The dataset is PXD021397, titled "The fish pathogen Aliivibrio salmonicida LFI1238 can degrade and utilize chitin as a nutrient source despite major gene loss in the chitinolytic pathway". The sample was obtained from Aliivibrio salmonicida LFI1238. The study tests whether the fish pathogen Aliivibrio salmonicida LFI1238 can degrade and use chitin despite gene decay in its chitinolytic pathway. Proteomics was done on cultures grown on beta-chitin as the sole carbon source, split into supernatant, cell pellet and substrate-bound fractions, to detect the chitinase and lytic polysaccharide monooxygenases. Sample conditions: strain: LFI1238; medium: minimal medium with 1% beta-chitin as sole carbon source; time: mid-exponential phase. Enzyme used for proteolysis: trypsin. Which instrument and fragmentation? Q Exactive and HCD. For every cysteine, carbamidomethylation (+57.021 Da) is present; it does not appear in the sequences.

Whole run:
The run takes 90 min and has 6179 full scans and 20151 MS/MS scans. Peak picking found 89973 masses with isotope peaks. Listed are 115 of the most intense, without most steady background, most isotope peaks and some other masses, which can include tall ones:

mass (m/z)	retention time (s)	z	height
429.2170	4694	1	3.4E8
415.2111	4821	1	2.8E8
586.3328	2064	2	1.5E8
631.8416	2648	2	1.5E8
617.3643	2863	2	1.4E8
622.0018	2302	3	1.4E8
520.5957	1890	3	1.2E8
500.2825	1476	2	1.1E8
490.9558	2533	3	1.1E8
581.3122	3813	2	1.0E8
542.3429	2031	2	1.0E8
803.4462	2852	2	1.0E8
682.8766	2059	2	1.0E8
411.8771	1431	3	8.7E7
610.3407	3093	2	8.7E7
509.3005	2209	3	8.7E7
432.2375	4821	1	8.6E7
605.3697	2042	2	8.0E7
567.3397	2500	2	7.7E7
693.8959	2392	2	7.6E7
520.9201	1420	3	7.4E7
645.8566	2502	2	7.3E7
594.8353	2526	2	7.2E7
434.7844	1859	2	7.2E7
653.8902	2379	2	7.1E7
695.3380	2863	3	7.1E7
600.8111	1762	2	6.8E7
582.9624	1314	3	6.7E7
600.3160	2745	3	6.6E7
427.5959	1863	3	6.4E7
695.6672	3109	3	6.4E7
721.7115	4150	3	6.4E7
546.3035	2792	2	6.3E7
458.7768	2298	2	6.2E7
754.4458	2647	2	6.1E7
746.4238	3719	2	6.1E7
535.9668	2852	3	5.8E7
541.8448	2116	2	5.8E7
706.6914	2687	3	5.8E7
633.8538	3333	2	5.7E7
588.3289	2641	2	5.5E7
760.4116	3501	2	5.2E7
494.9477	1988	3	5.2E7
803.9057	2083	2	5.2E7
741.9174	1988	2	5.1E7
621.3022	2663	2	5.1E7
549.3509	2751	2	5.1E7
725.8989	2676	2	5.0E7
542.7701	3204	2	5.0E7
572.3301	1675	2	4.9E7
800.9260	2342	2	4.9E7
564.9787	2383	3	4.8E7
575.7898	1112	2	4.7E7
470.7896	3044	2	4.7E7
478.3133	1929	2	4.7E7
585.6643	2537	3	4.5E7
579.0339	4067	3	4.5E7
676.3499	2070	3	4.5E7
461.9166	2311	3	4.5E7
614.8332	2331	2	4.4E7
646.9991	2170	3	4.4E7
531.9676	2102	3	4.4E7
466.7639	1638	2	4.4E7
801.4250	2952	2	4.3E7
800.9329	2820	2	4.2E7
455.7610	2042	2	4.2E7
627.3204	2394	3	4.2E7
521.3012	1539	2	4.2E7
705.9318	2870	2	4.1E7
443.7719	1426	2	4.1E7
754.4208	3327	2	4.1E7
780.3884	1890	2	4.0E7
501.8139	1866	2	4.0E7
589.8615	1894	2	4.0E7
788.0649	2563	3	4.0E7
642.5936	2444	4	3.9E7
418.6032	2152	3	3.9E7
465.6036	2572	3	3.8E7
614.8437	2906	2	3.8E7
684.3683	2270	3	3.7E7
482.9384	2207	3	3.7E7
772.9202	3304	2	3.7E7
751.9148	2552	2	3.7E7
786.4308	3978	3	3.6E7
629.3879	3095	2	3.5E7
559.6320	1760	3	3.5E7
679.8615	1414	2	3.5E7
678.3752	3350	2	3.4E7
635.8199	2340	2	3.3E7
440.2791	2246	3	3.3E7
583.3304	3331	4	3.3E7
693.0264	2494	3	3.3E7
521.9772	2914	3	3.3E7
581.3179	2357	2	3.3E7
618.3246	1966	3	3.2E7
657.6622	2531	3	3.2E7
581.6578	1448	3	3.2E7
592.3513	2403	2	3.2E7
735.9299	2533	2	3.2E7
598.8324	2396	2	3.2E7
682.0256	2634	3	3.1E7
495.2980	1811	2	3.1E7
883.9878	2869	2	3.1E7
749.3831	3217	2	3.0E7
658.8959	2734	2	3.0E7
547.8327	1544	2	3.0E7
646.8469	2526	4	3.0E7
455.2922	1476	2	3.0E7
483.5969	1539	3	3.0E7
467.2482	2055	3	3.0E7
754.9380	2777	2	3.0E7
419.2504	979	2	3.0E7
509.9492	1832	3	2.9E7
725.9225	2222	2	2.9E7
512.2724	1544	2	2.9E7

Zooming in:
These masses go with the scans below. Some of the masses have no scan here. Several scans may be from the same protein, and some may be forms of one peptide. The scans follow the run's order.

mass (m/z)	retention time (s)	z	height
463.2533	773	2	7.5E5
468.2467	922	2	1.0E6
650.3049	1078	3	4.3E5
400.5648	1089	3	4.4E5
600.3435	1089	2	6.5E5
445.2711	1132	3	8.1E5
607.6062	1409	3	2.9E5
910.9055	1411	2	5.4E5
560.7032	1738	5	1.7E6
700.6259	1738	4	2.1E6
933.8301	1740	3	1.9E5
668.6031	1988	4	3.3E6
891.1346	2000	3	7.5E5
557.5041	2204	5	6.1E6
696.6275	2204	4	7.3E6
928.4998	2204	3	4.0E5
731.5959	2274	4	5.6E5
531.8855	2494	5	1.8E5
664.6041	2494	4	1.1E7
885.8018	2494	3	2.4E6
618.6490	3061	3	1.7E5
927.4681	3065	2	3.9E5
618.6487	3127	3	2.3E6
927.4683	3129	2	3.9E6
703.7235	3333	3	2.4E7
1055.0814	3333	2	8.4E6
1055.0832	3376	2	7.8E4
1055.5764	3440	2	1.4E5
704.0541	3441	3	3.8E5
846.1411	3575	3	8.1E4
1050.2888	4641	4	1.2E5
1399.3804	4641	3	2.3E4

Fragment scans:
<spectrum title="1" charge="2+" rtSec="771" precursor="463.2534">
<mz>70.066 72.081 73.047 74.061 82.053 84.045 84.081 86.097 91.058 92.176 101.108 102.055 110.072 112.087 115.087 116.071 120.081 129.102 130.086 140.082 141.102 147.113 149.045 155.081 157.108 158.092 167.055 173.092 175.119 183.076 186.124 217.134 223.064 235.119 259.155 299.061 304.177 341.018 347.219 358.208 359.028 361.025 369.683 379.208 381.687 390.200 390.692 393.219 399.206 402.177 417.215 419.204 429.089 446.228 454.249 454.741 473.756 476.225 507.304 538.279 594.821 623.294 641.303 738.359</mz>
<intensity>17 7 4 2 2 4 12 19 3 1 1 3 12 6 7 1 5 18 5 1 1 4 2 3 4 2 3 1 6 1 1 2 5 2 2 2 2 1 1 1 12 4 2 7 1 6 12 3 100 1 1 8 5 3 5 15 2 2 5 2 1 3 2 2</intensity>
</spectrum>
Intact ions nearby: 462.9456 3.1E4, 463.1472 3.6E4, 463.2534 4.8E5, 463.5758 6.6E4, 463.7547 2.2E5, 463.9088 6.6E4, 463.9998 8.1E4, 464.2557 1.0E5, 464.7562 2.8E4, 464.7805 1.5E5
Call: RFDGFRK
Probability: 0.99
Peak labels: 147.113 is y1 +K, 507.304 is y4 +GFR, 304.177 is b2 +RF, 419.204 is b3 +D, 476.225 is b4 +G, 623.294 is b5 +F, 390.200 is b6^2 +R, 129.102 is y1-H2O, 130.086 is y1-NH3, 402.177 is b3-NH3, 381.687 is b6-NH3^2, 454.249 is parent-H2O^2, 454.741 is parent-NH3^2, 84.081 is imm(K-NH3), 101.108 is imm(K), 112.087 is imm(R-NH3), 120.081 is imm(F)

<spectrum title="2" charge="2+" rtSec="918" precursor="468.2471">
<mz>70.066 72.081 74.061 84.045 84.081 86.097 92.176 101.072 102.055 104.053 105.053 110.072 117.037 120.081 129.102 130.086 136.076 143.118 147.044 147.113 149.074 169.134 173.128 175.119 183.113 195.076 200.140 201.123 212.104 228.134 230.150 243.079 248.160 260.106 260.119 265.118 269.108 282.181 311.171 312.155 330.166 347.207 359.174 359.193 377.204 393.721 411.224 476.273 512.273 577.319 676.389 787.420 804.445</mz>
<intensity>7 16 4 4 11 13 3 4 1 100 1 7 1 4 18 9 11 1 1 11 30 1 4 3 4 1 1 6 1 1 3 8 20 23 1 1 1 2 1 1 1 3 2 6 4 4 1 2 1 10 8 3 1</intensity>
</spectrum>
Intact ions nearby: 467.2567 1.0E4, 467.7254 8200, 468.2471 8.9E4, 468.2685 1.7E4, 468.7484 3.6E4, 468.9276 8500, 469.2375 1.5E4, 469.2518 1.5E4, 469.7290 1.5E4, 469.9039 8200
Call: MQVTVETK
Probability: 0.99
Peak labels: 147.113 is y1 +K, 248.160 is y2 +T, 377.204 is y3 +E, 476.273 is y4 +V, 577.319 is y5 +T, 676.389 is y6 +V, 804.445 is y7 +Q, 260.106 is b2 +MQ, 359.174 is b3 +V, 129.102 is y1-H2O, 130.086 is y1-NH3, 230.150 is y2-H2O, 359.193 is y3-H2O, 787.420 is y7-NH3, 393.721 is y7-H2O^2, 243.079 is b2-NH3, 173.128 is internal VT-CO, 183.113 is internal VT-H2O, 200.140 is internal QV-CO, 201.123 is internal VT, 228.134 is internal QV, 312.155 is internal TVE-H2O, 330.166 is internal TVE, 72.081 is imm(V), 74.061 is imm(T), 84.045 is imm(E-H2O), 84.081 is imm(K-NH3), 101.072 is imm(Q), 102.055 is imm(E), 104.053 is imm(M)

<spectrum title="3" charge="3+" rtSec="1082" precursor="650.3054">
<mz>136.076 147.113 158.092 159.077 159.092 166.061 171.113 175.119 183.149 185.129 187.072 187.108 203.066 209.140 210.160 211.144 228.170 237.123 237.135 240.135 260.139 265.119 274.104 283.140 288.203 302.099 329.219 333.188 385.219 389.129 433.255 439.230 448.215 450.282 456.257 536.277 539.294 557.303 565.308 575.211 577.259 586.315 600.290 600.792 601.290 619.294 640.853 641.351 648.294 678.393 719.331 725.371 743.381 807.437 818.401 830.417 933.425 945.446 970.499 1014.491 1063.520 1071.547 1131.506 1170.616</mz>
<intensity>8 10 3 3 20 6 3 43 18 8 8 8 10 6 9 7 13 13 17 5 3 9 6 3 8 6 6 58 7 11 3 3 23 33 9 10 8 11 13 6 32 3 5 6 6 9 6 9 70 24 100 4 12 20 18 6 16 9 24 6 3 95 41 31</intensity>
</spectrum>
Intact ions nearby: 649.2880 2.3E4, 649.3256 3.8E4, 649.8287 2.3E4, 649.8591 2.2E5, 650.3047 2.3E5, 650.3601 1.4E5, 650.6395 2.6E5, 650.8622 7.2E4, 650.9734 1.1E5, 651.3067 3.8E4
Call: KQQATWSDADVAAEDGTR
Probability: 0.99
Peak labels: 175.119 is y1 +R, 333.188 is y3 +GT, 448.215 is y4 +D, 577.259 is y5 +E, 648.294 is y6 +A, 719.331 is y7 +A, 818.401 is y8 +V, 933.425 is y9 +D, 385.219 is b3 +KQQ, 456.257 is b4 +A, 557.303 is b5 +T, 743.381 is b6 +W, 830.417 is b7 +S, 945.446 is b8 +D, 1131.506 is b10 +AD, 158.092 is y1-NH3, 240.135 is b2-NH3, 439.230 is b4-NH3, 539.294 is b5-H2O, 725.371 is b6-H2O, 159.077 is internal GT, 171.113 is internal VA, 187.072 is internal DA, 203.066 is internal SD, 274.104 is internal SDA, 302.099 is internal DAD, 389.129 is internal SDAD, 159.092 is imm(W)
Apparently also in the isolation window: KVTYEIDFKR, 2+, precursor 649.86. Ions: 228.170 is b2, 329.219 is b3, 450.282 is y3, 565.308 is y4, 678.393 is y5, 807.437 is y6, 970.499 is y7, 1071.547 is y8, 1170.616 is y9

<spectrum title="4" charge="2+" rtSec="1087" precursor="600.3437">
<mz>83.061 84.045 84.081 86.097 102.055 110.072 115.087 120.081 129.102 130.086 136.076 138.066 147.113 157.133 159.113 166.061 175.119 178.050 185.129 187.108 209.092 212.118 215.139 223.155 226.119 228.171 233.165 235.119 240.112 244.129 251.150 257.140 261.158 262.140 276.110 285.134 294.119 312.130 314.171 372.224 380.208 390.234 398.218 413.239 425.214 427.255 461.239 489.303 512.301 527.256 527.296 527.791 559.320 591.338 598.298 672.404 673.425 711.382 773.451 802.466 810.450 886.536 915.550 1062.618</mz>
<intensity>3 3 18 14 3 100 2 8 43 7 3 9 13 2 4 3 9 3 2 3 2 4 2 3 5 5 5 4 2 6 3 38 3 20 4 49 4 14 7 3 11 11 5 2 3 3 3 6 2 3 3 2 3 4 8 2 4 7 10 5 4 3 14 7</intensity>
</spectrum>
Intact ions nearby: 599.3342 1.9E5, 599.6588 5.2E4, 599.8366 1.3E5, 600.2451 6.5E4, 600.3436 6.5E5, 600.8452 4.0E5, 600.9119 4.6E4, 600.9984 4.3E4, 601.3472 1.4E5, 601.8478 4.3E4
Call: HFIEAIVKDK
Probability: 0.99
Peak labels: 147.113 is y1 +K, 262.140 is y2 +D, 390.234 is y3 +K, 489.303 is y4 +V, 673.425 is y6 +AI, 802.466 is y7 +E, 915.550 is y8 +I, 1062.618 is y9 +F, 285.134 is b2 +HF, 398.218 is b3 +I, 527.256 is b4 +E, 598.298 is b5 +A, 711.382 is b6 +I, 810.450 is b7 +V, 129.102 is y1-H2O, 130.086 is y1-NH3, 244.129 is y2-H2O, 372.224 is y3-H2O, 380.208 is b3-H2O, 257.140 is a2, 591.338 is parent-H2O^2, 157.133 is internal AI-CO, 185.129 is internal AI, 228.171 is internal VK, 233.165 is internal FI-CO, 261.158 is internal FI, 314.171 is internal IEA, 413.239 is internal EAIV, 427.255 is internal IEAI, 461.239 is internal FIEA, 84.045 is imm(E-H2O), 84.081 is imm(K-NH3), 86.097 is imm(L/I), 102.055 is imm(E), 110.072 is imm(H), 120.081 is imm(F)
Apparently also in the isolation window: SSHITIVVADR, 2+, precursor 599.33. Ions: 175.119 is y1, 312.130 is b3, 425.214 is b4, 559.320 is y5, 672.404 is y6, 773.451 is y7, 886.536 is y8

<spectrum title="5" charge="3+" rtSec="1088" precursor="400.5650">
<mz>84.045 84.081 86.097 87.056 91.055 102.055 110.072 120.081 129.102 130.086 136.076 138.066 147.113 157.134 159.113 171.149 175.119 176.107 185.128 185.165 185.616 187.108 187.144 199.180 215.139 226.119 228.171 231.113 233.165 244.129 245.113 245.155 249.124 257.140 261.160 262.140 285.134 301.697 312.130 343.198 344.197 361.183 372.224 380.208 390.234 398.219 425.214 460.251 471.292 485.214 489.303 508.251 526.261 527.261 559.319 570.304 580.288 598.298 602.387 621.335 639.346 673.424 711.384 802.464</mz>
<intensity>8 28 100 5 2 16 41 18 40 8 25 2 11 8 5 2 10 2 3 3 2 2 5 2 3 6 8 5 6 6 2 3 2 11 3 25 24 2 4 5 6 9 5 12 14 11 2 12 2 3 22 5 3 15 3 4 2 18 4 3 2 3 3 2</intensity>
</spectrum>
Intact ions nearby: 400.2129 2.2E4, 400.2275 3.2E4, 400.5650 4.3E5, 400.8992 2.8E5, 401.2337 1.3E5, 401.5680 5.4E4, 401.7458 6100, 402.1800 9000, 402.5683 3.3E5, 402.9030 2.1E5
The same neutral mass as scan 4, at another charge and at about the same time. Shared peaks include scan 4's b5, b6, y1, y2, y3, y4, y6 and y7.
Call: HFIEAIVKDK
Probability: 0.99
Peak labels: 147.113 is y1 +K, 262.140 is y2 +D, 390.234 is y3 +K, 489.303 is y4 +V, 245.155 is y4^2, 602.387 is y5 +I, 301.697 is y5^2, 673.424 is y6 +A, 802.464 is y7 +E, 285.134 is b2 +HF, 398.219 is b3 +I, 527.261 is b4 +E, 598.298 is b5 +A, 711.384 is b6 +I, 129.102 is y1-H2O, 130.086 is y1-NH3, 244.129 is y2-H2O, 245.113 is y2-NH3, 372.224 is y3-H2O, 187.108 is y3-NH3^2, 471.292 is y4-H2O, 380.208 is b3-H2O, 580.288 is b5-H2O, 257.140 is a2, 570.304 is a5, 157.134 is internal AI-CO, 185.128 is internal AI, 228.171 is internal VK, 233.165 is internal FI-CO, 261.160 is internal FI, 343.198 is internal VKD, 84.045 is imm(E-H2O), 84.081 is imm(K-NH3), 86.097 is imm(L/I), 102.055 is imm(E), 110.072 is imm(H), 120.081 is imm(F)

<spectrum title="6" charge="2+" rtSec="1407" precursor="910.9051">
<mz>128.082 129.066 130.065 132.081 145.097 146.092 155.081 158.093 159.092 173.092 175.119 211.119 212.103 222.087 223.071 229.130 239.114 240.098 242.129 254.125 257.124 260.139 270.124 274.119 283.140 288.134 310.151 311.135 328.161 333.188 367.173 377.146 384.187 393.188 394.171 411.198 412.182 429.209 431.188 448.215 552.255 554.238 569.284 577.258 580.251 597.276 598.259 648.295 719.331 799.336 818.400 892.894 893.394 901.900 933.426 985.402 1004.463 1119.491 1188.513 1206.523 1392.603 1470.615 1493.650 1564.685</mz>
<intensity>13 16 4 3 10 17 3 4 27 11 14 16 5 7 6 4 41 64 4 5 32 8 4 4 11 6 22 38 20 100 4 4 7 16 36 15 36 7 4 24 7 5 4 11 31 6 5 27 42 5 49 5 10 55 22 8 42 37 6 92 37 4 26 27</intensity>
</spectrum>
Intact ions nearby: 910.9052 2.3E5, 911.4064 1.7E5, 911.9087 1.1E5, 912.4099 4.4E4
Relative to scan 3, this peptide measures about 128.10 Da lighter. Recurring here: scan 3's y1, y3, y4, y5, y6, y7, y8 and y9. Shifted by that mass: scan 3's b3 to 257.124 (b2 here), b4 to 328.161 (b3 here), b5 to 429.209 (b4 here).
Call: QQATWSDADVAAEDGTR
Probability: 0.99
Peak labels: 175.119 is y1 +R, 333.188 is y3 +GT, 448.215 is y4 +D, 577.258 is y5 +E, 648.295 is y6 +A, 719.331 is y7 +A, 818.400 is y8 +V, 933.426 is y9 +D, 1004.463 is y10 +A, 1119.491 is y11 +D, 1206.523 is y12 +S, 1392.603 is y13 +W, 1493.650 is y14 +T, 1564.685 is y15 +A, 257.124 is b2 +QQ, 328.161 is b3 +A, 429.209 is b4 +T, 158.093 is y1-NH3, 431.188 is y4-NH3, 1188.513 is y12-H2O, 239.114 is b2-H2O, 240.098 is b2-NH3, 310.151 is b3-H2O, 311.135 is b3-NH3, 411.198 is b4-H2O, 412.182 is b4-NH3, 597.276 is b5-H2O, 598.259 is b5-NH3, 799.336 is b7-H2O, 985.402 is b9-H2O, 1470.615 is b14-H2O, 229.130 is a2, 901.900 is parent-H2O^2, 145.097 is internal AT-CO, 155.081 is internal AT-H2O, 173.092 is internal AT, 260.139 is internal TW-CO, 270.124 is internal TW-H2O, 274.119 is internal WS, 288.134 is internal TW, 159.092 is imm(W)

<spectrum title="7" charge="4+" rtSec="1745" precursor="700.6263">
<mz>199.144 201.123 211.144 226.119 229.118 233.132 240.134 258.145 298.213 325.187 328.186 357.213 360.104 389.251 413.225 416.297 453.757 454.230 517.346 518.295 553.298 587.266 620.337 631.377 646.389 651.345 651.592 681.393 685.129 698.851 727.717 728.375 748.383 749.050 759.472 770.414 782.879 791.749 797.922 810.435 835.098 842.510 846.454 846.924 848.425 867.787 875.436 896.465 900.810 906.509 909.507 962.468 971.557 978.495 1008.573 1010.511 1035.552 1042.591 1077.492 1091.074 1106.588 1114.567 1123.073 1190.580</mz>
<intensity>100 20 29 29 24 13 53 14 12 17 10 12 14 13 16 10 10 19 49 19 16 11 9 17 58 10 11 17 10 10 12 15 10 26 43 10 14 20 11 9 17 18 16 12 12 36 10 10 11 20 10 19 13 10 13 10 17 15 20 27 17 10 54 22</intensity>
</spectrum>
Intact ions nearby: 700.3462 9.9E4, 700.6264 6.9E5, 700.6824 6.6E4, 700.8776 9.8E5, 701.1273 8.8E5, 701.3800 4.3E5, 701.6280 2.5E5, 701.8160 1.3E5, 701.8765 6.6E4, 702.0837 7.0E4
Call: VVVEKPQVEVKDEDVAEM[+15.9949]LETLRK
Probability: 0.99
Peak labels: 416.297 is y3 +LRK, 517.346 is y4 +T, 646.389 is y5 +E, 759.472 is y6 +L, 906.509 is y7 +M[+15.9949], 453.757 is y7^2, 1035.552 is y8 +E, 1106.588 is y9 +A, 782.879 is y13^2, 846.924 is y14^2 +K, 896.465 is y15^2 +V, 1010.511 is y17^2 +VE, 1123.073 is y19^2 +PQ, 749.050 is y19^3, 791.749 is y20^3 +K, 867.787 is y22^3 +VE, 900.810 is y23^3 +V, 199.144 is b2 +VV, 298.213 is b3 +V, 1008.573 is b9, 797.922 is b14^2, 842.510 is y7-CH4SO, 971.557 is y8-CH4SO, 1042.591 is y9-CH4SO, 1091.074 is y19-CH4SO^2, 1114.567 is y19-NH3^2, 201.123 is internal VE-CO, 226.119 is internal PQ, 229.118 is internal VE, 240.134 is internal EK-H2O, 258.145 is internal EK, 325.187 is internal PQV, 328.186 is internal VVE, 357.213 is internal VEK, 360.104 is internal DED, 454.230 is internal PQVE, 553.298 is internal PQVEV, 681.393 is internal PQVEVK

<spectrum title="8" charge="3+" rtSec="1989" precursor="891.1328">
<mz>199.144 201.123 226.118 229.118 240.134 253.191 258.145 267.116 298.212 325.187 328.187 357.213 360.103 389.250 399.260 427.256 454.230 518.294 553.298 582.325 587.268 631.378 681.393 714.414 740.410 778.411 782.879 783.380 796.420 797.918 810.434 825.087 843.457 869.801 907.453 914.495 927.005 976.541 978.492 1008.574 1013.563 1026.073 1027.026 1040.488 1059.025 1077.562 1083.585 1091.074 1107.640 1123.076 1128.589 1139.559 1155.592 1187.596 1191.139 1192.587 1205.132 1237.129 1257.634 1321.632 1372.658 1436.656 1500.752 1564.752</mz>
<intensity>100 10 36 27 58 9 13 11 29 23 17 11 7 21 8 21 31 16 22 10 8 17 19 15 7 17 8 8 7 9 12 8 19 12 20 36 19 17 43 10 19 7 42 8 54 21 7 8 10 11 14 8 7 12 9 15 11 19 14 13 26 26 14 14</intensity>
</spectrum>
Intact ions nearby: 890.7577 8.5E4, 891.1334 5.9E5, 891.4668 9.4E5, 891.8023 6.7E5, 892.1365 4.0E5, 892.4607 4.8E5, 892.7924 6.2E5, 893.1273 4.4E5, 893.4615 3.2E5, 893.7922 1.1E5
Compared with scan 7, the neutral mass is about 128.10 Da lighter. The peaks in common include scan 7's b2, b3, b9 and b14^2. Shifted by that mass: scan 7's y4 to 389.250 (y3 here), y5 to 518.294 (y4 here), y6 to 631.378 (y5 here), y7 to 778.411 (y6 here), y8 to 907.453 (y7 here).
Call: VVVEKPQVEVKDEDVAEM[+15.9949]LETLR
Probability: 0.99
Peak labels: 389.250 is y3 +TLR, 518.294 is y4 +E, 631.378 is y5 +L, 778.411 is y6 +M[+15.9949], 907.453 is y7 +E, 454.230 is y7^2, 978.492 is y8 +A, 1077.562 is y9 +V, 1192.587 is y10 +D, 1321.632 is y11 +E, 1436.656 is y12 +D, 1564.752 is y13 +K, 782.879 is y13^2, 1059.025 is y18^2, 1123.076 is y19^2 +K, 1187.596 is y20^2 +E, 1237.129 is y21^2 +V, 825.087 is y21^3, 199.144 is b2 +VV, 298.212 is b3 +V, 427.256 is b4 +E, 1008.574 is b9, 1107.640 is b10 +V, 740.410 is b13^2 +KDE, 797.918 is b14^2 +D, 714.414 is y6-CH4SO, 843.457 is y7-CH4SO, 914.495 is y8-CH4SO, 1013.563 is y9-CH4SO, 1128.589 is y10-CH4SO, 1257.634 is y11-CH4SO, 1372.658 is y12-CH4SO, 1500.752 is y13-CH4SO, 1027.026 is y18-CH4SO^2, 1091.074 is y19-CH4SO^2, 1155.592 is y20-CH4SO^2, 1205.132 is y21-CH4SO^2, 399.260 is a4, 869.801 is parent-CH4SO^3, 201.123 is internal VE-CO, 226.118 is internal PQ, 229.118 is internal VE, 240.134 is internal EK-H2O, 258.145 is internal EK, 325.187 is internal PQV, 328.187 is internal VVE, 357.213 is internal VEK, 360.103 is internal DED, 553.298 is internal PQVEV, 681.393 is internal PQVEVK, 783.380 is y13^2 13C

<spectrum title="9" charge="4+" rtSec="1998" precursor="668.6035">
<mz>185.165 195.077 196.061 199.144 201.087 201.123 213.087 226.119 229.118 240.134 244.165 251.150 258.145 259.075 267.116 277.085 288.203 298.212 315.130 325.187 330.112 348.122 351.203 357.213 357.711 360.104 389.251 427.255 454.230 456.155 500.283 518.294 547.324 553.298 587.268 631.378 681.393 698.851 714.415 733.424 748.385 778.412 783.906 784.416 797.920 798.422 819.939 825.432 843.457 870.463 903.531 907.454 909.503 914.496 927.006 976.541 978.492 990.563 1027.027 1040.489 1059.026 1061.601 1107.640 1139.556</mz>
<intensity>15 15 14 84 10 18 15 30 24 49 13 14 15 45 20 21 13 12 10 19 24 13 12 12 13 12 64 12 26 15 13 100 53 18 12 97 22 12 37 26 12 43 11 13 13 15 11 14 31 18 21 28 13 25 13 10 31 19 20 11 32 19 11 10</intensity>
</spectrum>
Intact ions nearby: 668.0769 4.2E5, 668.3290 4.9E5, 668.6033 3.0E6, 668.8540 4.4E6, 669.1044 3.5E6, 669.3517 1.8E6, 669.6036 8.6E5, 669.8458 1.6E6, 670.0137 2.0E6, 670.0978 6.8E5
Same neutral mass as scan 8, at another charge and at about the same time. The peaks in common include that scan's y3, y4, y5, y6, y7, y7^2, y8 and y18^2.
Call: VVVEKPQVEVKDEDVAEM[+15.9949]LETLR
Probability: 0.98
Peak labels: 288.203 is y2 +LR, 389.251 is y3 +T, 518.294 is y4 +E, 631.378 is y5 +L, 778.412 is y6 +M[+15.9949], 907.454 is y7 +E, 454.230 is y7^2, 978.492 is y8 +A, 1059.026 is y18^2, 199.144 is b2 +VV, 298.212 is b3 +V, 427.255 is b4 +E, 1107.640 is b10, 797.920 is b14^2, 500.283 is y4-H2O, 714.415 is y6-CH4SO, 843.457 is y7-CH4SO, 914.496 is y8-CH4SO, 1027.027 is y18-CH4SO^2, 990.563 is b9-H2O, 201.087 is internal AE, 201.123 is internal VE-CO, 226.119 is internal PQ, 229.118 is internal VE, 240.134 is internal EK-H2O, 258.145 is internal EK, 259.075 is internal EM[+15.9949]-H2O, 277.085 is internal EM[+15.9949], 325.187 is internal PQV, 330.112 is internal AEM[+15.9949]-H2O, 348.122 is internal AEM[+15.9949], 357.213 is internal VEK, 360.104 is internal DED, 553.298 is internal PQVEV, 681.393 is internal PQVEVK, 798.422 is b14^2 13C

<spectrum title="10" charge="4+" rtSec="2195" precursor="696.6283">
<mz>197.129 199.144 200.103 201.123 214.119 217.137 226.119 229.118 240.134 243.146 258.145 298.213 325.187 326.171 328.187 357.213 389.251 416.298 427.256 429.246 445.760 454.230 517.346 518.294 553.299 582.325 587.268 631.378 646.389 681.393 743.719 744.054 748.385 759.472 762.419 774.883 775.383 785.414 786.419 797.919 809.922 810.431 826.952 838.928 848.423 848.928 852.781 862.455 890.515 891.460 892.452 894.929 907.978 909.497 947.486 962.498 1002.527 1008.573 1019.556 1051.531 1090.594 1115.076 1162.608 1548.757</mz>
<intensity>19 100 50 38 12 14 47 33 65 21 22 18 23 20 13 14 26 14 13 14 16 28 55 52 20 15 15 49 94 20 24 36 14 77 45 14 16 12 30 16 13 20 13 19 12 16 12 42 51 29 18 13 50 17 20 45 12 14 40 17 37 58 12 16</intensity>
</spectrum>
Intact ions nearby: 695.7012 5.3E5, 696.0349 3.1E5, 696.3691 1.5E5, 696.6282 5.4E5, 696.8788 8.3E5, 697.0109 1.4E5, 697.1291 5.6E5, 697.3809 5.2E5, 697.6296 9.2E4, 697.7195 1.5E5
Compared with scan 7, this peptide measures about 15.99 Da lighter. Shared peaks include that scan's b2, b3, b9, b14^2, y3, y4, y5 and y6. Shifted by that mass, divided by the ion's charge: scan 7's y7 to 890.515, y7^2 to 445.760, y8 to 1019.556, y9 to 1090.594, y13^2 to 774.883.
Call: VVVEKPQVEVKDEDVAEMLETLRK
Probability: 0.99
Peak labels: 416.298 is y3 +LRK, 517.346 is y4 +T, 646.389 is y5 +E, 759.472 is y6 +L, 890.515 is y7 +M, 445.760 is y7^2, 1019.556 is y8 +E, 1090.594 is y9 +A, 1548.757 is y13, 774.883 is y13^2, 838.928 is y14^2 +K, 1002.527 is y17^2 +VEV, 1115.076 is y19^2 +PQ, 743.719 is y19^3, 786.419 is y20^3 +K, 862.455 is y22^3 +VE, 199.144 is b2 +VV, 298.213 is b3 +V, 427.256 is b4 +E, 1008.573 is b9, 797.919 is b14^2, 947.486 is b17^2 +VAE, 201.123 is internal VE-CO, 226.119 is internal PQ, 229.118 is internal VE, 240.134 is internal EK-H2O, 258.145 is internal EK, 325.187 is internal PQV, 328.187 is internal VVE, 357.213 is internal VEK, 454.230 is internal PQVE, 553.299 is internal PQVEV, 681.393 is internal PQVEVK, 744.054 is y19^3 13C, 775.383 is y13^2 13C

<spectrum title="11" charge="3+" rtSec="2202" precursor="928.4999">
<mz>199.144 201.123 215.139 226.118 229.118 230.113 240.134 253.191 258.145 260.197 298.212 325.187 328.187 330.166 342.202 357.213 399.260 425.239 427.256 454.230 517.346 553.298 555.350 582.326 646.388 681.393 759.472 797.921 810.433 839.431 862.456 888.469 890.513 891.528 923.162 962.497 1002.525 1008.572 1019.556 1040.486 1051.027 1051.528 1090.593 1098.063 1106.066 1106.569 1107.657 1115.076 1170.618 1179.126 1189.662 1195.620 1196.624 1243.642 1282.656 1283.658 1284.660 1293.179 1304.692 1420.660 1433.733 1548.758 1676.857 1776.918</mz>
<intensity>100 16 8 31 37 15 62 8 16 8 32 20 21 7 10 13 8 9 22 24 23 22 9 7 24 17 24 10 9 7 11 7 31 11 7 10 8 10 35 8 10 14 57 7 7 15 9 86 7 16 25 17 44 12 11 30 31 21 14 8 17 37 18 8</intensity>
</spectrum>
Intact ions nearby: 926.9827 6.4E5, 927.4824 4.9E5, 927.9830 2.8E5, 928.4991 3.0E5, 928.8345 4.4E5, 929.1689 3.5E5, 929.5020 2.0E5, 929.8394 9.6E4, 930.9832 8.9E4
Same neutral mass as scan 10, in a different charge state and at about the same time. Recurring here: scan 10's y6, y7, y8, y9, y13, y17^2, y19^2 and y22^3.
Call: VVVEKPQVEVKDEDVAEMLETLRK
Probability: 0.99
Peak labels: 517.346 is y4, 646.388 is y5 +E, 759.472 is y6 +L, 890.513 is y7 +M, 1019.556 is y8 +E, 1090.593 is y9 +A, 1189.662 is y10 +V, 1304.692 is y11 +D, 1433.733 is y12 +E, 1548.758 is y13 +D, 1676.857 is y14 +K, 888.469 is y15^2 +V, 1002.525 is y17^2 +VE, 1115.076 is y19^2 +PQ, 1179.126 is y20^2 +K, 1243.642 is y21^2 +E, 1293.179 is y22^2 +V, 862.456 is y22^3, 199.144 is b2 +VV, 298.212 is b3 +V, 427.256 is b4 +E, 555.350 is b5 +K, 1008.572 is b9, 797.921 is b14^2, 1106.066 is y19-H2O^2, 1106.569 is y19-NH3^2, 1170.618 is y20-NH3^2, 1284.660 is y22-NH3^2, 399.260 is a4, 201.123 is internal VE-CO, 215.139 is internal TL, 226.118 is internal PQ, 229.118 is internal VE, 240.134 is internal EK-H2O, 258.145 is internal EK, 325.187 is internal PQV, 328.187 is internal VVE, 357.213 is internal VEK, 454.230 is internal PQVE, 553.298 is internal PQVEV, 681.393 is internal PQVEVK

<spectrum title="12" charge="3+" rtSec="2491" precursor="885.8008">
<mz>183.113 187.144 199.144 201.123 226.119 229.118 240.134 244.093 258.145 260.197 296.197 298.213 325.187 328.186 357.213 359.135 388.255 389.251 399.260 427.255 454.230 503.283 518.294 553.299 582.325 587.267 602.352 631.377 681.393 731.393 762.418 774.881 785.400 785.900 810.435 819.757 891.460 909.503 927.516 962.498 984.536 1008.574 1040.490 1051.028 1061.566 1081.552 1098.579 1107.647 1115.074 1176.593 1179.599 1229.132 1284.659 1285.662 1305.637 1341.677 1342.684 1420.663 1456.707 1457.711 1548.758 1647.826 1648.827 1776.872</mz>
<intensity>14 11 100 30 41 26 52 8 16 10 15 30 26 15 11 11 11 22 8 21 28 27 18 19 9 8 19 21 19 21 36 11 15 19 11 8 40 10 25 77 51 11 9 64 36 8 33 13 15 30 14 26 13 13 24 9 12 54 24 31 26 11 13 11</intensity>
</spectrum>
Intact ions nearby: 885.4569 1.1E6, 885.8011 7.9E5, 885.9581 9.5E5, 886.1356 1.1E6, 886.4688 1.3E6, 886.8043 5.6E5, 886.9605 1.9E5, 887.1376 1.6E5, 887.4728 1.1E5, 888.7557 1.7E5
Relative to scan 8, this peptide measures about 16.00 Da lighter. Recurring here: scan 8's b2, b3, b4, b9, b10, y3, y4 and y5. Shifted by that mass: scan 8's y6 to 762.418, y7 to 891.460, y8 to 962.498, y9 to 1061.566, y10 to 1176.593.
Call: VVVEKPQVEVKDEDVAEMLETLR
Probability: 0.99
Peak labels: 389.251 is y3 +TLR, 518.294 is y4 +E, 631.377 is y5 +L, 762.418 is y6 +M, 891.460 is y7 +E, 962.498 is y8 +A, 1061.566 is y9 +V, 1176.593 is y10 +D, 1305.637 is y11 +E, 1420.663 is y12 +D, 1548.758 is y13 +K, 774.881 is y13^2, 1647.826 is y14 +V, 1776.872 is y15 +E, 1051.028 is y18^2 +PQV, 1115.074 is y19^2 +K, 1179.599 is y20^2 +E, 1229.132 is y21^2 +V, 819.757 is y21^3, 199.144 is b2 +VV, 298.213 is b3 +V, 427.255 is b4 +E, 1008.574 is b9, 1107.647 is b10 +V, 399.260 is a4, 201.123 is internal VE-CO, 226.119 is internal PQ, 229.118 is internal VE, 240.134 is internal EK-H2O, 258.145 is internal EK, 325.187 is internal PQV, 328.186 is internal VVE, 357.213 is internal VEK, 454.230 is internal PQVE, 553.299 is internal PQVEV, 681.393 is internal PQVEVK, 1648.827 is y14 13C

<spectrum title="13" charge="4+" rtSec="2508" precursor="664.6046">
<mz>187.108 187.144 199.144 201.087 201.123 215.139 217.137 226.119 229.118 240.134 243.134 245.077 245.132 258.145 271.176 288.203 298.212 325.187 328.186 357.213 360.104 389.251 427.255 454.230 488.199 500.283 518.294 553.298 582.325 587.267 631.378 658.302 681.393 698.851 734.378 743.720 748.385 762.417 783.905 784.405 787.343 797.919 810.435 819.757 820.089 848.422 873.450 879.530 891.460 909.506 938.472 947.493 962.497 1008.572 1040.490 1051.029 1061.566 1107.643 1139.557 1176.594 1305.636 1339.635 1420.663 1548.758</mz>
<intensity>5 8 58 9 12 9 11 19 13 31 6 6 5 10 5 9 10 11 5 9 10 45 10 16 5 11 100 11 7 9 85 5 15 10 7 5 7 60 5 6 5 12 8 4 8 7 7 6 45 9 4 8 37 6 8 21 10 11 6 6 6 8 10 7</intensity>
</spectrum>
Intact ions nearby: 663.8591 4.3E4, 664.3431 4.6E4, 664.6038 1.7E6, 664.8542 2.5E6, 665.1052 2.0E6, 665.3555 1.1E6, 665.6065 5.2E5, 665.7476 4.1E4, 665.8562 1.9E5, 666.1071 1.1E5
The same neutral mass as scan 12, in a different charge state and at about the same time. Recurring here: that scan's y8, y9, y10, y11, y12, y13, y18^2 and y21^3.
Call: VVVEKPQVEVKDEDVAEMLETLR
Probability: 0.99
Peak labels: 288.203 is y2 +LR, 389.251 is y3 +T, 518.294 is y4 +E, 631.378 is y5 +L, 762.417 is y6 +M, 891.460 is y7 +E, 962.497 is y8 +A, 1061.566 is y9 +V, 1176.594 is y10 +D, 1305.636 is y11 +E, 1420.663 is y12 +D, 1548.758 is y13 +K, 938.472 is y16^2 +VEV, 1051.029 is y18^2 +PQ, 743.720 is y19^3 +K, 819.757 is y21^3 +VE, 199.144 is b2 +VV, 298.212 is b3 +V, 427.255 is b4 +E, 879.530 is b8, 1008.572 is b9 +E, 1107.643 is b10 +V, 797.919 is b14^2, 947.493 is b17^2 +VAE, 271.176 is y2-NH3, 500.283 is y4-H2O, 873.450 is y7-H2O, 187.144 is internal TL-CO, 201.087 is internal AE, 201.123 is internal VE-CO, 215.139 is internal TL, 217.137 is internal ML-CO, 226.119 is internal PQ, 229.118 is internal VE, 240.134 is internal EK-H2O, 243.134 is internal LE, 245.077 is internal DE, 245.132 is internal ML, 258.145 is internal EK, 325.187 is internal PQV, 328.186 is internal VVE, 357.213 is internal VEK, 360.104 is internal DED, 454.230 is internal PQVE, 488.199 is internal KDED, 553.298 is internal PQVEV, 681.393 is internal PQVEVK, 820.089 is y21^3 13C

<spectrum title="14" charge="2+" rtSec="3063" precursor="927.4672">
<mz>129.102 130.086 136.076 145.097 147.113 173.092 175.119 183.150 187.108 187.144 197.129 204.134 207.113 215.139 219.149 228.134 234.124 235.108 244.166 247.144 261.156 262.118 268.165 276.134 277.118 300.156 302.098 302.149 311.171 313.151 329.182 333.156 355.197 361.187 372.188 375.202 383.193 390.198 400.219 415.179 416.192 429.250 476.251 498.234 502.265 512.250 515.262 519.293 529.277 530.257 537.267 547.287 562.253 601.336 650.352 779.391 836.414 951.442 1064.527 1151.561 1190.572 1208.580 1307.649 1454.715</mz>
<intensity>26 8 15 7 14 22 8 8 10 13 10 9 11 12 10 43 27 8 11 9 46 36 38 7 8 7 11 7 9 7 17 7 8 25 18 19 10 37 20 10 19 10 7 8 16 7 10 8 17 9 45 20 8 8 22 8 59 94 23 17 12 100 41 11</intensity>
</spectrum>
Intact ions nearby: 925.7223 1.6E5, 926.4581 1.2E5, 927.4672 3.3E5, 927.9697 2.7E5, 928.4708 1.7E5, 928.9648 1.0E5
Call: ATINFVGSIDGELFEGGK
Probability: 0.99
Peak labels: 147.113 is y1 +K, 204.134 is y2 +G, 261.156 is y3 +G, 390.198 is y4 +E, 537.267 is y5 +F, 650.352 is y6 +L, 779.391 is y7 +E, 836.414 is y8 +G, 951.442 is y9 +D, 1064.527 is y10 +I, 1151.561 is y11 +S, 1208.580 is y12 +G, 1307.649 is y13 +V, 1454.715 is y14 +F, 173.092 is b2 +AT, 400.219 is b4 +IN, 547.287 is b5 +F, 129.102 is y1-H2O, 130.086 is y1-NH3, 187.108 is y2-NH3, 372.188 is y4-H2O, 1190.572 is y12-H2O, 268.165 is b3-H2O, 383.193 is b4-NH3, 529.277 is b5-H2O, 530.257 is b5-NH3, 145.097 is a2, 519.293 is a5, 187.144 is internal TI-CO, 197.129 is internal TI-H2O, 215.139 is internal TI, 219.149 is internal FV-CO, 228.134 is internal IN, 234.124 is internal NF-CO, 247.144 is internal FV, 262.118 is internal NF, 277.118 is internal FE, 300.156 is internal GEL, 302.098 is internal DGE, 311.171 is internal TIN-H2O, 329.182 is internal TIN, 361.187 is internal NFV, 375.202 is internal INF, 415.179 is internal IDGE, 476.251 is internal TINF

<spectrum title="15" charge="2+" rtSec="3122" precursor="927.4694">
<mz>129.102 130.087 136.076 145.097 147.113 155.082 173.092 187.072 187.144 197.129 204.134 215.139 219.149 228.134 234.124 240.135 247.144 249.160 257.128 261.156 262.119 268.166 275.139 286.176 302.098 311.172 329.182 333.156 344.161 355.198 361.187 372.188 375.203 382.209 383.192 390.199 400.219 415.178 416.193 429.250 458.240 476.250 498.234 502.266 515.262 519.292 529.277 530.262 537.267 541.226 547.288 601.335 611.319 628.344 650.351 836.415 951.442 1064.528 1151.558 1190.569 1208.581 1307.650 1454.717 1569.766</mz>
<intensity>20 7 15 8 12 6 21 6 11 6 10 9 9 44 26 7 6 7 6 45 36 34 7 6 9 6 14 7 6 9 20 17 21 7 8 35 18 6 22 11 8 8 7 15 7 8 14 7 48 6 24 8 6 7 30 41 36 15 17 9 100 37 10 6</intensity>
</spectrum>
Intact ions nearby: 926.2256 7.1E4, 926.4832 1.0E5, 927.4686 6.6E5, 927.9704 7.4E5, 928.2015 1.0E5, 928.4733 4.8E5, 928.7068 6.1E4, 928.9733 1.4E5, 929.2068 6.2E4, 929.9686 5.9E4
The same precursor as scan 14. Recurring here: that scan's y6, y8, y9, y10, y11, y12, y13 and y14.
Call: ATINFVGSIDGELFEGGK
Probability: 0.99
Peak labels: 147.113 is y1 +K, 204.134 is y2 +G, 261.156 is y3 +G, 390.199 is y4 +E, 537.267 is y5 +F, 650.351 is y6 +L, 836.415 is y8 +GE, 951.442 is y9 +D, 1064.528 is y10 +I, 1151.558 is y11 +S, 1208.581 is y12 +G, 1307.650 is y13 +V, 1454.717 is y14 +F, 173.092 is b2 +AT, 286.176 is b3 +I, 400.219 is b4 +N, 547.288 is b5 +F, 129.102 is y1-H2O, 130.087 is y1-NH3, 372.188 is y4-H2O, 1190.569 is y12-H2O, 155.082 is b2-H2O, 268.166 is b3-H2O, 382.209 is b4-H2O, 383.192 is b4-NH3, 529.277 is b5-H2O, 530.262 is b5-NH3, 628.344 is b6-H2O, 145.097 is a2, 519.292 is a5, 187.072 is internal GE, 187.144 is internal TI-CO, 197.129 is internal TI-H2O, 215.139 is internal TI, 219.149 is internal FV-CO, 228.134 is internal IN, 234.124 is internal NF-CO, 247.144 is internal FV, 262.119 is internal NF, 302.098 is internal DGE, 311.172 is internal TIN-H2O, 329.182 is internal TIN, 361.187 is internal NFV, 375.203 is internal INF, 476.250 is internal TINF

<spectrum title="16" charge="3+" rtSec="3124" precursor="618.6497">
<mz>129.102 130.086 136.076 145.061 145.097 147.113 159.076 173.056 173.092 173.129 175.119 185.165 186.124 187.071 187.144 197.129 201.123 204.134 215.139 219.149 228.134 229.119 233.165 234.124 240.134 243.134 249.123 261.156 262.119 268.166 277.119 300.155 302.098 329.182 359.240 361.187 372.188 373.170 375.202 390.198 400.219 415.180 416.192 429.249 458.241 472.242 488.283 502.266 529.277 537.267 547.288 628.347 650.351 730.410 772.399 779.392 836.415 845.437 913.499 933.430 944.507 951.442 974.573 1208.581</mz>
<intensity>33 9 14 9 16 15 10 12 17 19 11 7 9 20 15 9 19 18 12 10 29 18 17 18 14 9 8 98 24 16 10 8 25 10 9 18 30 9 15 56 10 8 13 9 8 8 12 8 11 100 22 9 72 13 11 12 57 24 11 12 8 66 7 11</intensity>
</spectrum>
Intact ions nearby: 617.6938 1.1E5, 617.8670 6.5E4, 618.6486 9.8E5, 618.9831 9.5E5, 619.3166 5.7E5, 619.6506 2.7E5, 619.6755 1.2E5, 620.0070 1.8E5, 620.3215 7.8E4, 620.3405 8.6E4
The same neutral mass as scan 15, at another charge and at about the same time. The peaks in common include scan 15's y2, y3, y4, y5, y6, y8, y9 and y12.
Call: ATINFVGSIDGELFEGGK
Probability: 0.99
Peak labels: 147.113 is y1 +K, 204.134 is y2 +G, 261.156 is y3 +G, 390.198 is y4 +E, 537.267 is y5 +F, 650.351 is y6 +L, 779.392 is y7 +E, 836.415 is y8 +G, 951.442 is y9 +D, 1208.581 is y12 +GSI, 173.092 is b2 +AT, 400.219 is b4 +IN, 547.288 is b5 +F, 129.102 is y1-H2O, 130.086 is y1-NH3, 186.124 is y2-H2O, 372.188 is y4-H2O, 373.170 is y4-NH3, 933.430 is y9-H2O, 268.166 is b3-H2O, 529.277 is b5-H2O, 628.347 is b6-H2O, 772.399 is b8-H2O, 145.097 is a2, 145.061 is internal GS, 159.076 is internal GE-CO, 173.056 is internal DG, 173.129 is internal SI-CO, 187.071 is internal GE, 187.144 is internal TI-CO, 197.129 is internal TI-H2O, 201.123 is internal SI, 215.139 is internal TI, 228.134 is internal IN, 229.119 is internal ID, 234.124 is internal NF-CO, 243.134 is internal EL, 249.123 is internal FE-CO, 262.119 is internal NF, 277.119 is internal FE, 300.155 is internal GEL, 302.098 is internal DGE, 329.182 is internal TIN, 361.187 is internal NFV, 375.202 is internal INF, 415.180 is internal IDGE

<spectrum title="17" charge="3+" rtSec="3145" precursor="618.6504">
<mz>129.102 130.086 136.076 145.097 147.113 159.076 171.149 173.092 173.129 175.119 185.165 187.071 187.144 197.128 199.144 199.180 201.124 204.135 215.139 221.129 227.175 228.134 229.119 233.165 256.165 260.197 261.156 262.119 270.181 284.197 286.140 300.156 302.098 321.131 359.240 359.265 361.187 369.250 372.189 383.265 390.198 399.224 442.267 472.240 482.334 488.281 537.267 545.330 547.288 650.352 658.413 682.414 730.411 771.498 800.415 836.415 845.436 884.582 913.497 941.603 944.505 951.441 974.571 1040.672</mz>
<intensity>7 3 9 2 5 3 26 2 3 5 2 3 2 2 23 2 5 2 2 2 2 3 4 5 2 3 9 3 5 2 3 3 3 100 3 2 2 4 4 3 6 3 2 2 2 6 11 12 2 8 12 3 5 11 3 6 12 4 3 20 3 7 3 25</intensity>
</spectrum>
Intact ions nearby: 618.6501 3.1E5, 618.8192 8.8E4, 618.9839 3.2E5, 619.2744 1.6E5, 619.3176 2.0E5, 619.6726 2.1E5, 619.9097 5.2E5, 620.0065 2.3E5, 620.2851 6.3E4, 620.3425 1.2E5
Same precursor as scan 16 and at about the same time. Shared peaks include scan 16's y1, y2, y3, y4, y5, y6, y8 and y9.
Call: ATINFVGSIDGELFEGGK
Probability: 0.90
Peak labels: 147.113 is y1 +K, 204.135 is y2 +G, 261.156 is y3 +G, 390.198 is y4 +E, 537.267 is y5 +F, 650.352 is y6 +L, 836.415 is y8 +GE, 951.441 is y9 +D, 173.092 is b2 +AT, 547.288 is b5 +INF, 129.102 is y1-H2O, 130.086 is y1-NH3, 372.189 is y4-H2O, 145.097 is a2

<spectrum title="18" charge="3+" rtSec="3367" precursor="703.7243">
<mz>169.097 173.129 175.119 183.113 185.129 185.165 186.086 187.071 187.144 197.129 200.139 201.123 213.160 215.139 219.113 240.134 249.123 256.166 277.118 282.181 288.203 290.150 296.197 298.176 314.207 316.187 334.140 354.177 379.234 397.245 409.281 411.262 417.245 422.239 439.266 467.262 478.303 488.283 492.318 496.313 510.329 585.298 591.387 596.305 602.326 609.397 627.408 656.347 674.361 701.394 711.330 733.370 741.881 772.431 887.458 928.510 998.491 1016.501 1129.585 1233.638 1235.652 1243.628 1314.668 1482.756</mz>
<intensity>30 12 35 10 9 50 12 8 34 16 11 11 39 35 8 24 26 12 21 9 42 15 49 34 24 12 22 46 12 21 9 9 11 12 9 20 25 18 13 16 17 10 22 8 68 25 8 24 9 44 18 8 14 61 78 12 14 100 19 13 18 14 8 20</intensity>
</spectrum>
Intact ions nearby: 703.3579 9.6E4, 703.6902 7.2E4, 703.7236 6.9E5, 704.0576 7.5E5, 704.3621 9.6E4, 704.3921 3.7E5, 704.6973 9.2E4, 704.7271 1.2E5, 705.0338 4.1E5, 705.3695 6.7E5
Call: VLTITVPAANIEDAVNAELR
Probability: 0.99
Peak labels: 175.119 is y1 +R, 288.203 is y2 +L, 417.245 is y3 +E, 488.283 is y4 +A, 602.326 is y5 +N, 701.394 is y6 +V, 772.431 is y7 +A, 887.458 is y8 +D, 1016.501 is y9 +E, 1129.585 is y10 +I, 1243.628 is y11 +N, 1314.668 is y12 +A, 1482.756 is y14 +PA, 741.881 is y14^2, 213.160 is b2 +VL, 314.207 is b3 +T, 627.408 is b6 +ITV, 585.298 is y5-NH3, 998.491 is y9-H2O, 733.370 is y14-NH3^2, 296.197 is b3-H2O, 409.281 is b4-H2O, 510.329 is b5-H2O, 609.397 is b6-H2O, 185.165 is a2, 169.097 is internal PA, 173.129 is internal TV-CO, 183.113 is internal TV-H2O, 186.086 is internal AN, 187.071 is internal DA, 187.144 is internal LT-CO, 197.129 is internal VP, 201.123 is internal TV, 215.139 is internal LT, 240.134 is internal PAA, 298.176 is internal TVP, 316.187 is internal TIT, 354.177 is internal PAAN, 411.262 is internal ITVP, 467.262 is internal PAANI, 596.305 is internal PAANIE

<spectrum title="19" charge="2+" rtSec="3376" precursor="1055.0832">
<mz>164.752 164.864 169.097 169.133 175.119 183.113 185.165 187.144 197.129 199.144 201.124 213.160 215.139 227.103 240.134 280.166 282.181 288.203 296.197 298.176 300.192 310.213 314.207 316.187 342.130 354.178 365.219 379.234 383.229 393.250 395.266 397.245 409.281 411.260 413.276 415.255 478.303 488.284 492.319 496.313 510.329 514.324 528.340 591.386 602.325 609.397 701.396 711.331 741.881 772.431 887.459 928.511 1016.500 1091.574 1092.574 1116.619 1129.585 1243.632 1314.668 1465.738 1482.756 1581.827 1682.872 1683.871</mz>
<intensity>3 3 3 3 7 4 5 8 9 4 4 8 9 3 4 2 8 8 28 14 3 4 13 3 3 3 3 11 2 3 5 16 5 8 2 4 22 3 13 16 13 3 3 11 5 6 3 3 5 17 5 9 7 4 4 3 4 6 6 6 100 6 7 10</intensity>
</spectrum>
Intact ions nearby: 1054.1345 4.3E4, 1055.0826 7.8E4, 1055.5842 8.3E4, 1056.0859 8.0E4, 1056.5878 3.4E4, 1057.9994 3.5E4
The same neutral mass as scan 18, at another charge and at about the same time. The peaks in common include scan 18's y7, y8, y9, y10, y11, y12, y14 and y14^2.
Call: VLTITVPAANIEDAVNAELR
Probability: 0.99
Peak labels: 175.119 is y1 +R, 288.203 is y2 +L, 488.284 is y4 +AE, 602.325 is y5 +N, 701.396 is y6 +V, 772.431 is y7 +A, 887.459 is y8 +D, 1016.500 is y9 +E, 1129.585 is y10 +I, 1243.632 is y11 +N, 1314.668 is y12 +A, 1482.756 is y14 +PA, 741.881 is y14^2, 1581.827 is y15 +V, 1682.872 is y16 +T, 213.160 is b2 +VL, 314.207 is b3 +T, 528.340 is b5 +IT, 1465.738 is y14-NH3, 296.197 is b3-H2O, 409.281 is b4-H2O, 510.329 is b5-H2O, 609.397 is b6-H2O, 185.165 is a2, 169.097 is internal PA, 169.133 is internal VP-CO, 183.113 is internal TV-H2O, 187.144 is internal LT-CO, 197.129 is internal VP, 201.124 is internal TV, 215.139 is internal LT, 240.134 is internal PAA, 280.166 is internal TVP-H2O, 298.176 is internal TVP, 316.187 is internal TIT, 354.178 is internal PAAN, 411.260 is internal ITVP, 415.255 is internal TITV, 1683.871 is y16 13C

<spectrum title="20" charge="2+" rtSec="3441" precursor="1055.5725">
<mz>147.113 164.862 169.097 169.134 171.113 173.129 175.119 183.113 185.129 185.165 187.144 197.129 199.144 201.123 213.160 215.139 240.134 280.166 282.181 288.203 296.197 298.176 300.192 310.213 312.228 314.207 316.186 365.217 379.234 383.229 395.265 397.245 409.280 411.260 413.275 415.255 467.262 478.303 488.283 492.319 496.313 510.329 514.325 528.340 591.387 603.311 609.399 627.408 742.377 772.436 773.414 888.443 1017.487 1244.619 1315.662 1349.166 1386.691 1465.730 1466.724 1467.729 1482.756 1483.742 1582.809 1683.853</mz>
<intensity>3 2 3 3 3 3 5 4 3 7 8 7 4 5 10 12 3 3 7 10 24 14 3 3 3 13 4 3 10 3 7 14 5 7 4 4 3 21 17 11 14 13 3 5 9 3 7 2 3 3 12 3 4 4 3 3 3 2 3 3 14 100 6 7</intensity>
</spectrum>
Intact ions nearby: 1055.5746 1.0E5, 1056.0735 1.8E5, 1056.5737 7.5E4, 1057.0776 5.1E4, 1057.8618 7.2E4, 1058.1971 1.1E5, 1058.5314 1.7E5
Compared with scan 19, this peptide measures about 0.98 Da heavier. Recurring here: that scan's b2, b3, b5, y1, y2 and y4. Moved by the same mass: that scan's y5 to 603.311, y7 to 773.414, y8 to 888.443, y9 to 1017.487, y11 to 1244.619.
Call: VLTITVPAANIEDAVN[+0.9840]AELR
Probability: 0.99
Peak labels: 175.119 is y1 +R, 288.203 is y2 +L, 488.283 is y4 +AE, 603.311 is y5 +N[+0.9840], 773.414 is y7 +AV, 888.443 is y8 +D, 1017.487 is y9 +E, 1244.619 is y11 +NI, 1315.662 is y12 +A, 1386.691 is y13 +A, 1483.742 is y14 +P, 742.377 is y14^2, 1582.809 is y15 +V, 1683.853 is y16 +T, 213.160 is b2 +VL, 314.207 is b3 +T, 528.340 is b5 +IT, 627.408 is b6 +V, 1465.730 is y14-H2O, 1466.724 is y14-NH3, 296.197 is b3-H2O, 409.280 is b4-H2O, 510.329 is b5-H2O, 609.399 is b6-H2O, 185.165 is a2, 169.097 is internal PA, 169.134 is internal VP-CO, 171.113 is internal AV, 173.129 is internal TV-CO, 183.113 is internal TV-H2O, 187.144 is internal LT-CO, 197.129 is internal VP, 201.123 is internal TV, 215.139 is internal LT, 240.134 is internal PAA, 280.166 is internal TVP-H2O, 298.176 is internal TVP, 316.186 is internal TIT, 411.260 is internal ITVP, 415.255 is internal TITV, 467.262 is internal PAANI, 1467.729 is y14-NH3 13C

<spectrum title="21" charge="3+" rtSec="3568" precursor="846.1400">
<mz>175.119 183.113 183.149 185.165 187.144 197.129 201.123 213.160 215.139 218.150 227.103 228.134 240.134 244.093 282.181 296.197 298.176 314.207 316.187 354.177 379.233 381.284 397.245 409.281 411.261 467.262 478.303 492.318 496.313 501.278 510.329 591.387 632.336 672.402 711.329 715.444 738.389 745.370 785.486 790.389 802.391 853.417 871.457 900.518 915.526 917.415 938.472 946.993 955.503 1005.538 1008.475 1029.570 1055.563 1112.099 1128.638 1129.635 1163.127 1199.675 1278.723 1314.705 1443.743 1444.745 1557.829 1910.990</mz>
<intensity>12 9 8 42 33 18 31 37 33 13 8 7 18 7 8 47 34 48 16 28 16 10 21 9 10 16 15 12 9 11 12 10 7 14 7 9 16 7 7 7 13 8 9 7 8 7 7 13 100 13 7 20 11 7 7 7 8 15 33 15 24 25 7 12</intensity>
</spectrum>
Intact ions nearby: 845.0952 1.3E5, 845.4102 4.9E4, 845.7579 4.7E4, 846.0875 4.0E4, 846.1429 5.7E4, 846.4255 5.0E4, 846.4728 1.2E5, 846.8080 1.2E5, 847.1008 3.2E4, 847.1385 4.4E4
Relative to scan 20, this peptide measures about 426.27 Da heavier. Shared peaks include scan 20's b2 and b3. Moved by the same mass, divided by the ion's charge: scan 20's y5 to 1029.570 (y9 here), y7 to 1199.675 (y11 here), y8 to 1314.705 (y12 here), y9 to 1443.743 (y13 here), y14^2 to 955.503 (y18^2 here).
Call: VLTITVPAANIEDAVNAELRN[+0.9840]IAK
Probability: 0.95
Peak labels: 218.150 is y2 +AK, 715.444 is y6, 915.526 is y8 +AE, 1029.570 is y9 +N, 1128.638 is y10 +V, 1199.675 is y11 +A, 1314.705 is y12 +D, 1443.743 is y13 +E, 871.457 is y16^2 +ANI, 955.503 is y18^2 +PA, 1055.563 is y20^2 +TV, 1112.099 is y21^2 +I, 213.160 is b2 +VL, 314.207 is b3 +T, 201.123 is y2-NH3, 946.993 is y18-NH3^2, 296.197 is b3-H2O, 409.281 is b4-H2O, 510.329 is b5-H2O, 185.165 is a2, 187.144 is internal LT-CO, 197.129 is internal VP, 215.139 is internal LT, 228.134 is internal NI, 240.134 is internal PAA, 298.176 is internal TVP, 316.187 is internal TIT, 354.177 is internal PAAN, 411.261 is internal ITVP, 467.262 is internal PAANI, 1129.635 is y10 13C, 1444.745 is y13 13C

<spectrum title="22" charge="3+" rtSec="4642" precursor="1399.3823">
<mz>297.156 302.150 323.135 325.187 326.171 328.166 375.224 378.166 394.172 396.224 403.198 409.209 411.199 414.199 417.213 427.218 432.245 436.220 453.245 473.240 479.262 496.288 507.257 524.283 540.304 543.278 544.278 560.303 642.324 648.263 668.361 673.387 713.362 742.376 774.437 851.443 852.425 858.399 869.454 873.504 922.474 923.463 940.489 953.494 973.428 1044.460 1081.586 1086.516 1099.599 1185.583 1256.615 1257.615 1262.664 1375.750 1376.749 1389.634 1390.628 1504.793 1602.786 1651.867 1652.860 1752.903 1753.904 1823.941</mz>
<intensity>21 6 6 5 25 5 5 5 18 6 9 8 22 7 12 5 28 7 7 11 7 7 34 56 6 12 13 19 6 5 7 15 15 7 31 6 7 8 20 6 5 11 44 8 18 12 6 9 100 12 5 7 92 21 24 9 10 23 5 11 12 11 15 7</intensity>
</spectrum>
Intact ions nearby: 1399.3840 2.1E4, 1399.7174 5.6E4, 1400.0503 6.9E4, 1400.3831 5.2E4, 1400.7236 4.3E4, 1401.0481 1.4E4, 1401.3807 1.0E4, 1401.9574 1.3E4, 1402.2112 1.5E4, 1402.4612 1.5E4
Call: INPAGAPTFAPVEFAEGQDLVFTATFEIYPEVTLQGLDK
Probability: 0.99
Peak labels: 375.224 is y3 +LDK, 432.245 is y4 +G, 560.303 is y5 +Q, 673.387 is y6 +L, 774.437 is y7 +T, 873.504 is y8 +V, 1099.599 is y10 +PE, 1262.664 is y11 +Y, 1375.750 is y12 +I, 1504.793 is y13 +E, 1651.867 is y14 +F, 1752.903 is y15 +T, 1823.941 is y16 +A, 325.187 is b3 +INP, 396.224 is b4 +A, 453.245 is b5 +G, 524.283 is b6 +A, 869.454 is b9 +PTF, 940.489 is b10 +A, 543.278 is y5-NH3, 1081.586 is y10-H2O, 436.220 is b5-NH3, 507.257 is b6-NH3, 851.443 is b9-H2O, 852.425 is b9-NH3, 922.474 is b10-H2O, 923.463 is b10-NH3, 496.288 is a6, 297.156 is internal PAGA, 326.171 is internal PVE, 378.166 is internal TFE, 414.199 is internal GQDL, 417.213 is internal APTF, 427.218 is internal PEVT, 473.240 is internal PVEF, 540.304 is internal PEVTL, 544.278 is internal PVEFA, 668.361 is internal PEVTLQ, 1376.749 is y12 13C, 1652.860 is y14 13C, 1753.904 is y15 13C

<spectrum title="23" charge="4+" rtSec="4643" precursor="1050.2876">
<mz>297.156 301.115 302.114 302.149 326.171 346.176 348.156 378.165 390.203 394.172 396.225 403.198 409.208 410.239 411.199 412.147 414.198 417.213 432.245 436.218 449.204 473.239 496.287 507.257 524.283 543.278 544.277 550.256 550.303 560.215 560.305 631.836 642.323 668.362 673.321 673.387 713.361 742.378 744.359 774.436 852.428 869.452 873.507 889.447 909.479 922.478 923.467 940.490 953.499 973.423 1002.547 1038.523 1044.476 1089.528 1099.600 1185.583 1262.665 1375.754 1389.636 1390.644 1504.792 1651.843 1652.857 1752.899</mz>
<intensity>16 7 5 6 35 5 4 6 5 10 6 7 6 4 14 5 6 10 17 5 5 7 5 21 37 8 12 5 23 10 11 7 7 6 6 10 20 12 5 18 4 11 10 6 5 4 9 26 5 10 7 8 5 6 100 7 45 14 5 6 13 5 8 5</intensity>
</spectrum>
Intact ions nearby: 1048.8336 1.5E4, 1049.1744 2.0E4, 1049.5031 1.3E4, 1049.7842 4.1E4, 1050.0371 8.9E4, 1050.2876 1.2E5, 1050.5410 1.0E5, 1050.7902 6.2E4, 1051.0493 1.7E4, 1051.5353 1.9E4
Call: INPAGAPTFAPVEFAEGQDLVFTATFEIYPEVTLQGLDK as its M+2 isotope
Probability: 0.90
Peak labels: 432.245 is y4, 560.305 is y5 +Q, 673.387 is y6 +L, 774.436 is y7 +T, 873.507 is y8 +V, 1002.547 is y9 +E, 1099.600 is y10 +P, 550.303 is y10^2, 1262.665 is y11 +Y, 631.836 is y11^2, 1375.754 is y12 +I, 1504.792 is y13 +E, 1752.899 is y15 +TF, 396.225 is b4, 524.283 is b6 +GA, 869.452 is b9 +PTF, 940.490 is b10 +A, 543.278 is y5-NH3, 436.218 is b5-NH3, 507.257 is b6-NH3, 852.428 is b9-NH3, 922.478 is b10-H2O, 923.467 is b10-NH3, 496.287 is a6, 297.156 is internal PAGA, 301.115 is internal GQD, 326.171 is internal PVE, 346.176 is internal PTF, 348.156 is internal EFA, 378.165 is internal TFE, 390.203 is internal FEI, 414.198 is internal GQDL, 417.213 is internal APTF, 449.204 is internal ATFE, 473.239 is internal PVEF, 544.277 is internal PVEFA, 668.362 is internal PEVTLQ, 673.321 is internal PVEFAE

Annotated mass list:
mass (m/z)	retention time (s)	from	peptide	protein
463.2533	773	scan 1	RFDGFRK	tig
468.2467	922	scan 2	MQVTVETK	tig
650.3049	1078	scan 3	KQQATWSDADVAAEDGTR	tig
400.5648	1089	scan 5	HFIEAIVKDK	tig
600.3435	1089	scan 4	HFIEAIVKDK	tig
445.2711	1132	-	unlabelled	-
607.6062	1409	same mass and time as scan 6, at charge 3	QQATWSDADVAAEDGTR	tig
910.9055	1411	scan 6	QQATWSDADVAAEDGTR	tig
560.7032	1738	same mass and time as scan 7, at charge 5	VVVEKPQVEVKDEDVAEM[+15.9949]LETLRK	tig
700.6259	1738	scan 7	VVVEKPQVEVKDEDVAEM[+15.9949]LETLRK	tig
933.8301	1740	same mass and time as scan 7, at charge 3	VVVEKPQVEVKDEDVAEM[+15.9949]LETLRK	tig
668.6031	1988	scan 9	VVVEKPQVEVKDEDVAEM[+15.9949]LETLR	tig
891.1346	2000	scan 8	VVVEKPQVEVKDEDVAEM[+15.9949]LETLR	tig
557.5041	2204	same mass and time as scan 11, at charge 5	VVVEKPQVEVKDEDVAEMLETLRK	tig
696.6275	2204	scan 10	VVVEKPQVEVKDEDVAEMLETLRK	tig
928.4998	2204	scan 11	VVVEKPQVEVKDEDVAEMLETLRK	tig
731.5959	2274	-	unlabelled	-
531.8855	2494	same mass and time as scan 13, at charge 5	VVVEKPQVEVKDEDVAEMLETLR	tig
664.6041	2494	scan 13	VVVEKPQVEVKDEDVAEMLETLR	tig
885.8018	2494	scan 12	VVVEKPQVEVKDEDVAEMLETLR	tig
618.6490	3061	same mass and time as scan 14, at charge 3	ATINFVGSIDGELFEGGK	tig
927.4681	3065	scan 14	ATINFVGSIDGELFEGGK	tig
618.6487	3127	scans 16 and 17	ATINFVGSIDGELFEGGK	tig
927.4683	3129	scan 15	ATINFVGSIDGELFEGGK	tig
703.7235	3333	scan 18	VLTITVPAANIEDAVNAELR	tig
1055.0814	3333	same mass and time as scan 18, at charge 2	VLTITVPAANIEDAVNAELR	tig
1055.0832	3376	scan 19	VLTITVPAANIEDAVNAELR	tig
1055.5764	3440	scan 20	VLTITVPAANIEDAVN[+0.9840]AELR	tig
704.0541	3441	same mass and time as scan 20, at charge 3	VLTITVPAANIEDAVN[+0.9840]AELR	tig
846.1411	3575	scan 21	VLTITVPAANIEDAVNAELRN[+0.9840]IAK	tig
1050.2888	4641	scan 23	INPAGAPTFAPVEFAEGQDLVFTATFEIYPEVTLQGLDK as its M+2 isotope	tig
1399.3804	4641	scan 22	INPAGAPTFAPVEFAEGQDLVFTATFEIYPEVTLQGLDK	tig

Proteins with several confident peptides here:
- Scans 1, 2, 3, 4, 5, 6, 7, 8, 9, 10, 11, 12, 13, 14, 15, 16, 17, 18, 19, 20, 21, 22 and 23: 11 peptides of Trigger factor (tig, B6EHK2). These scans cover residues 1-8, 14-37, 40-46 and 74-181 of its 432 residues.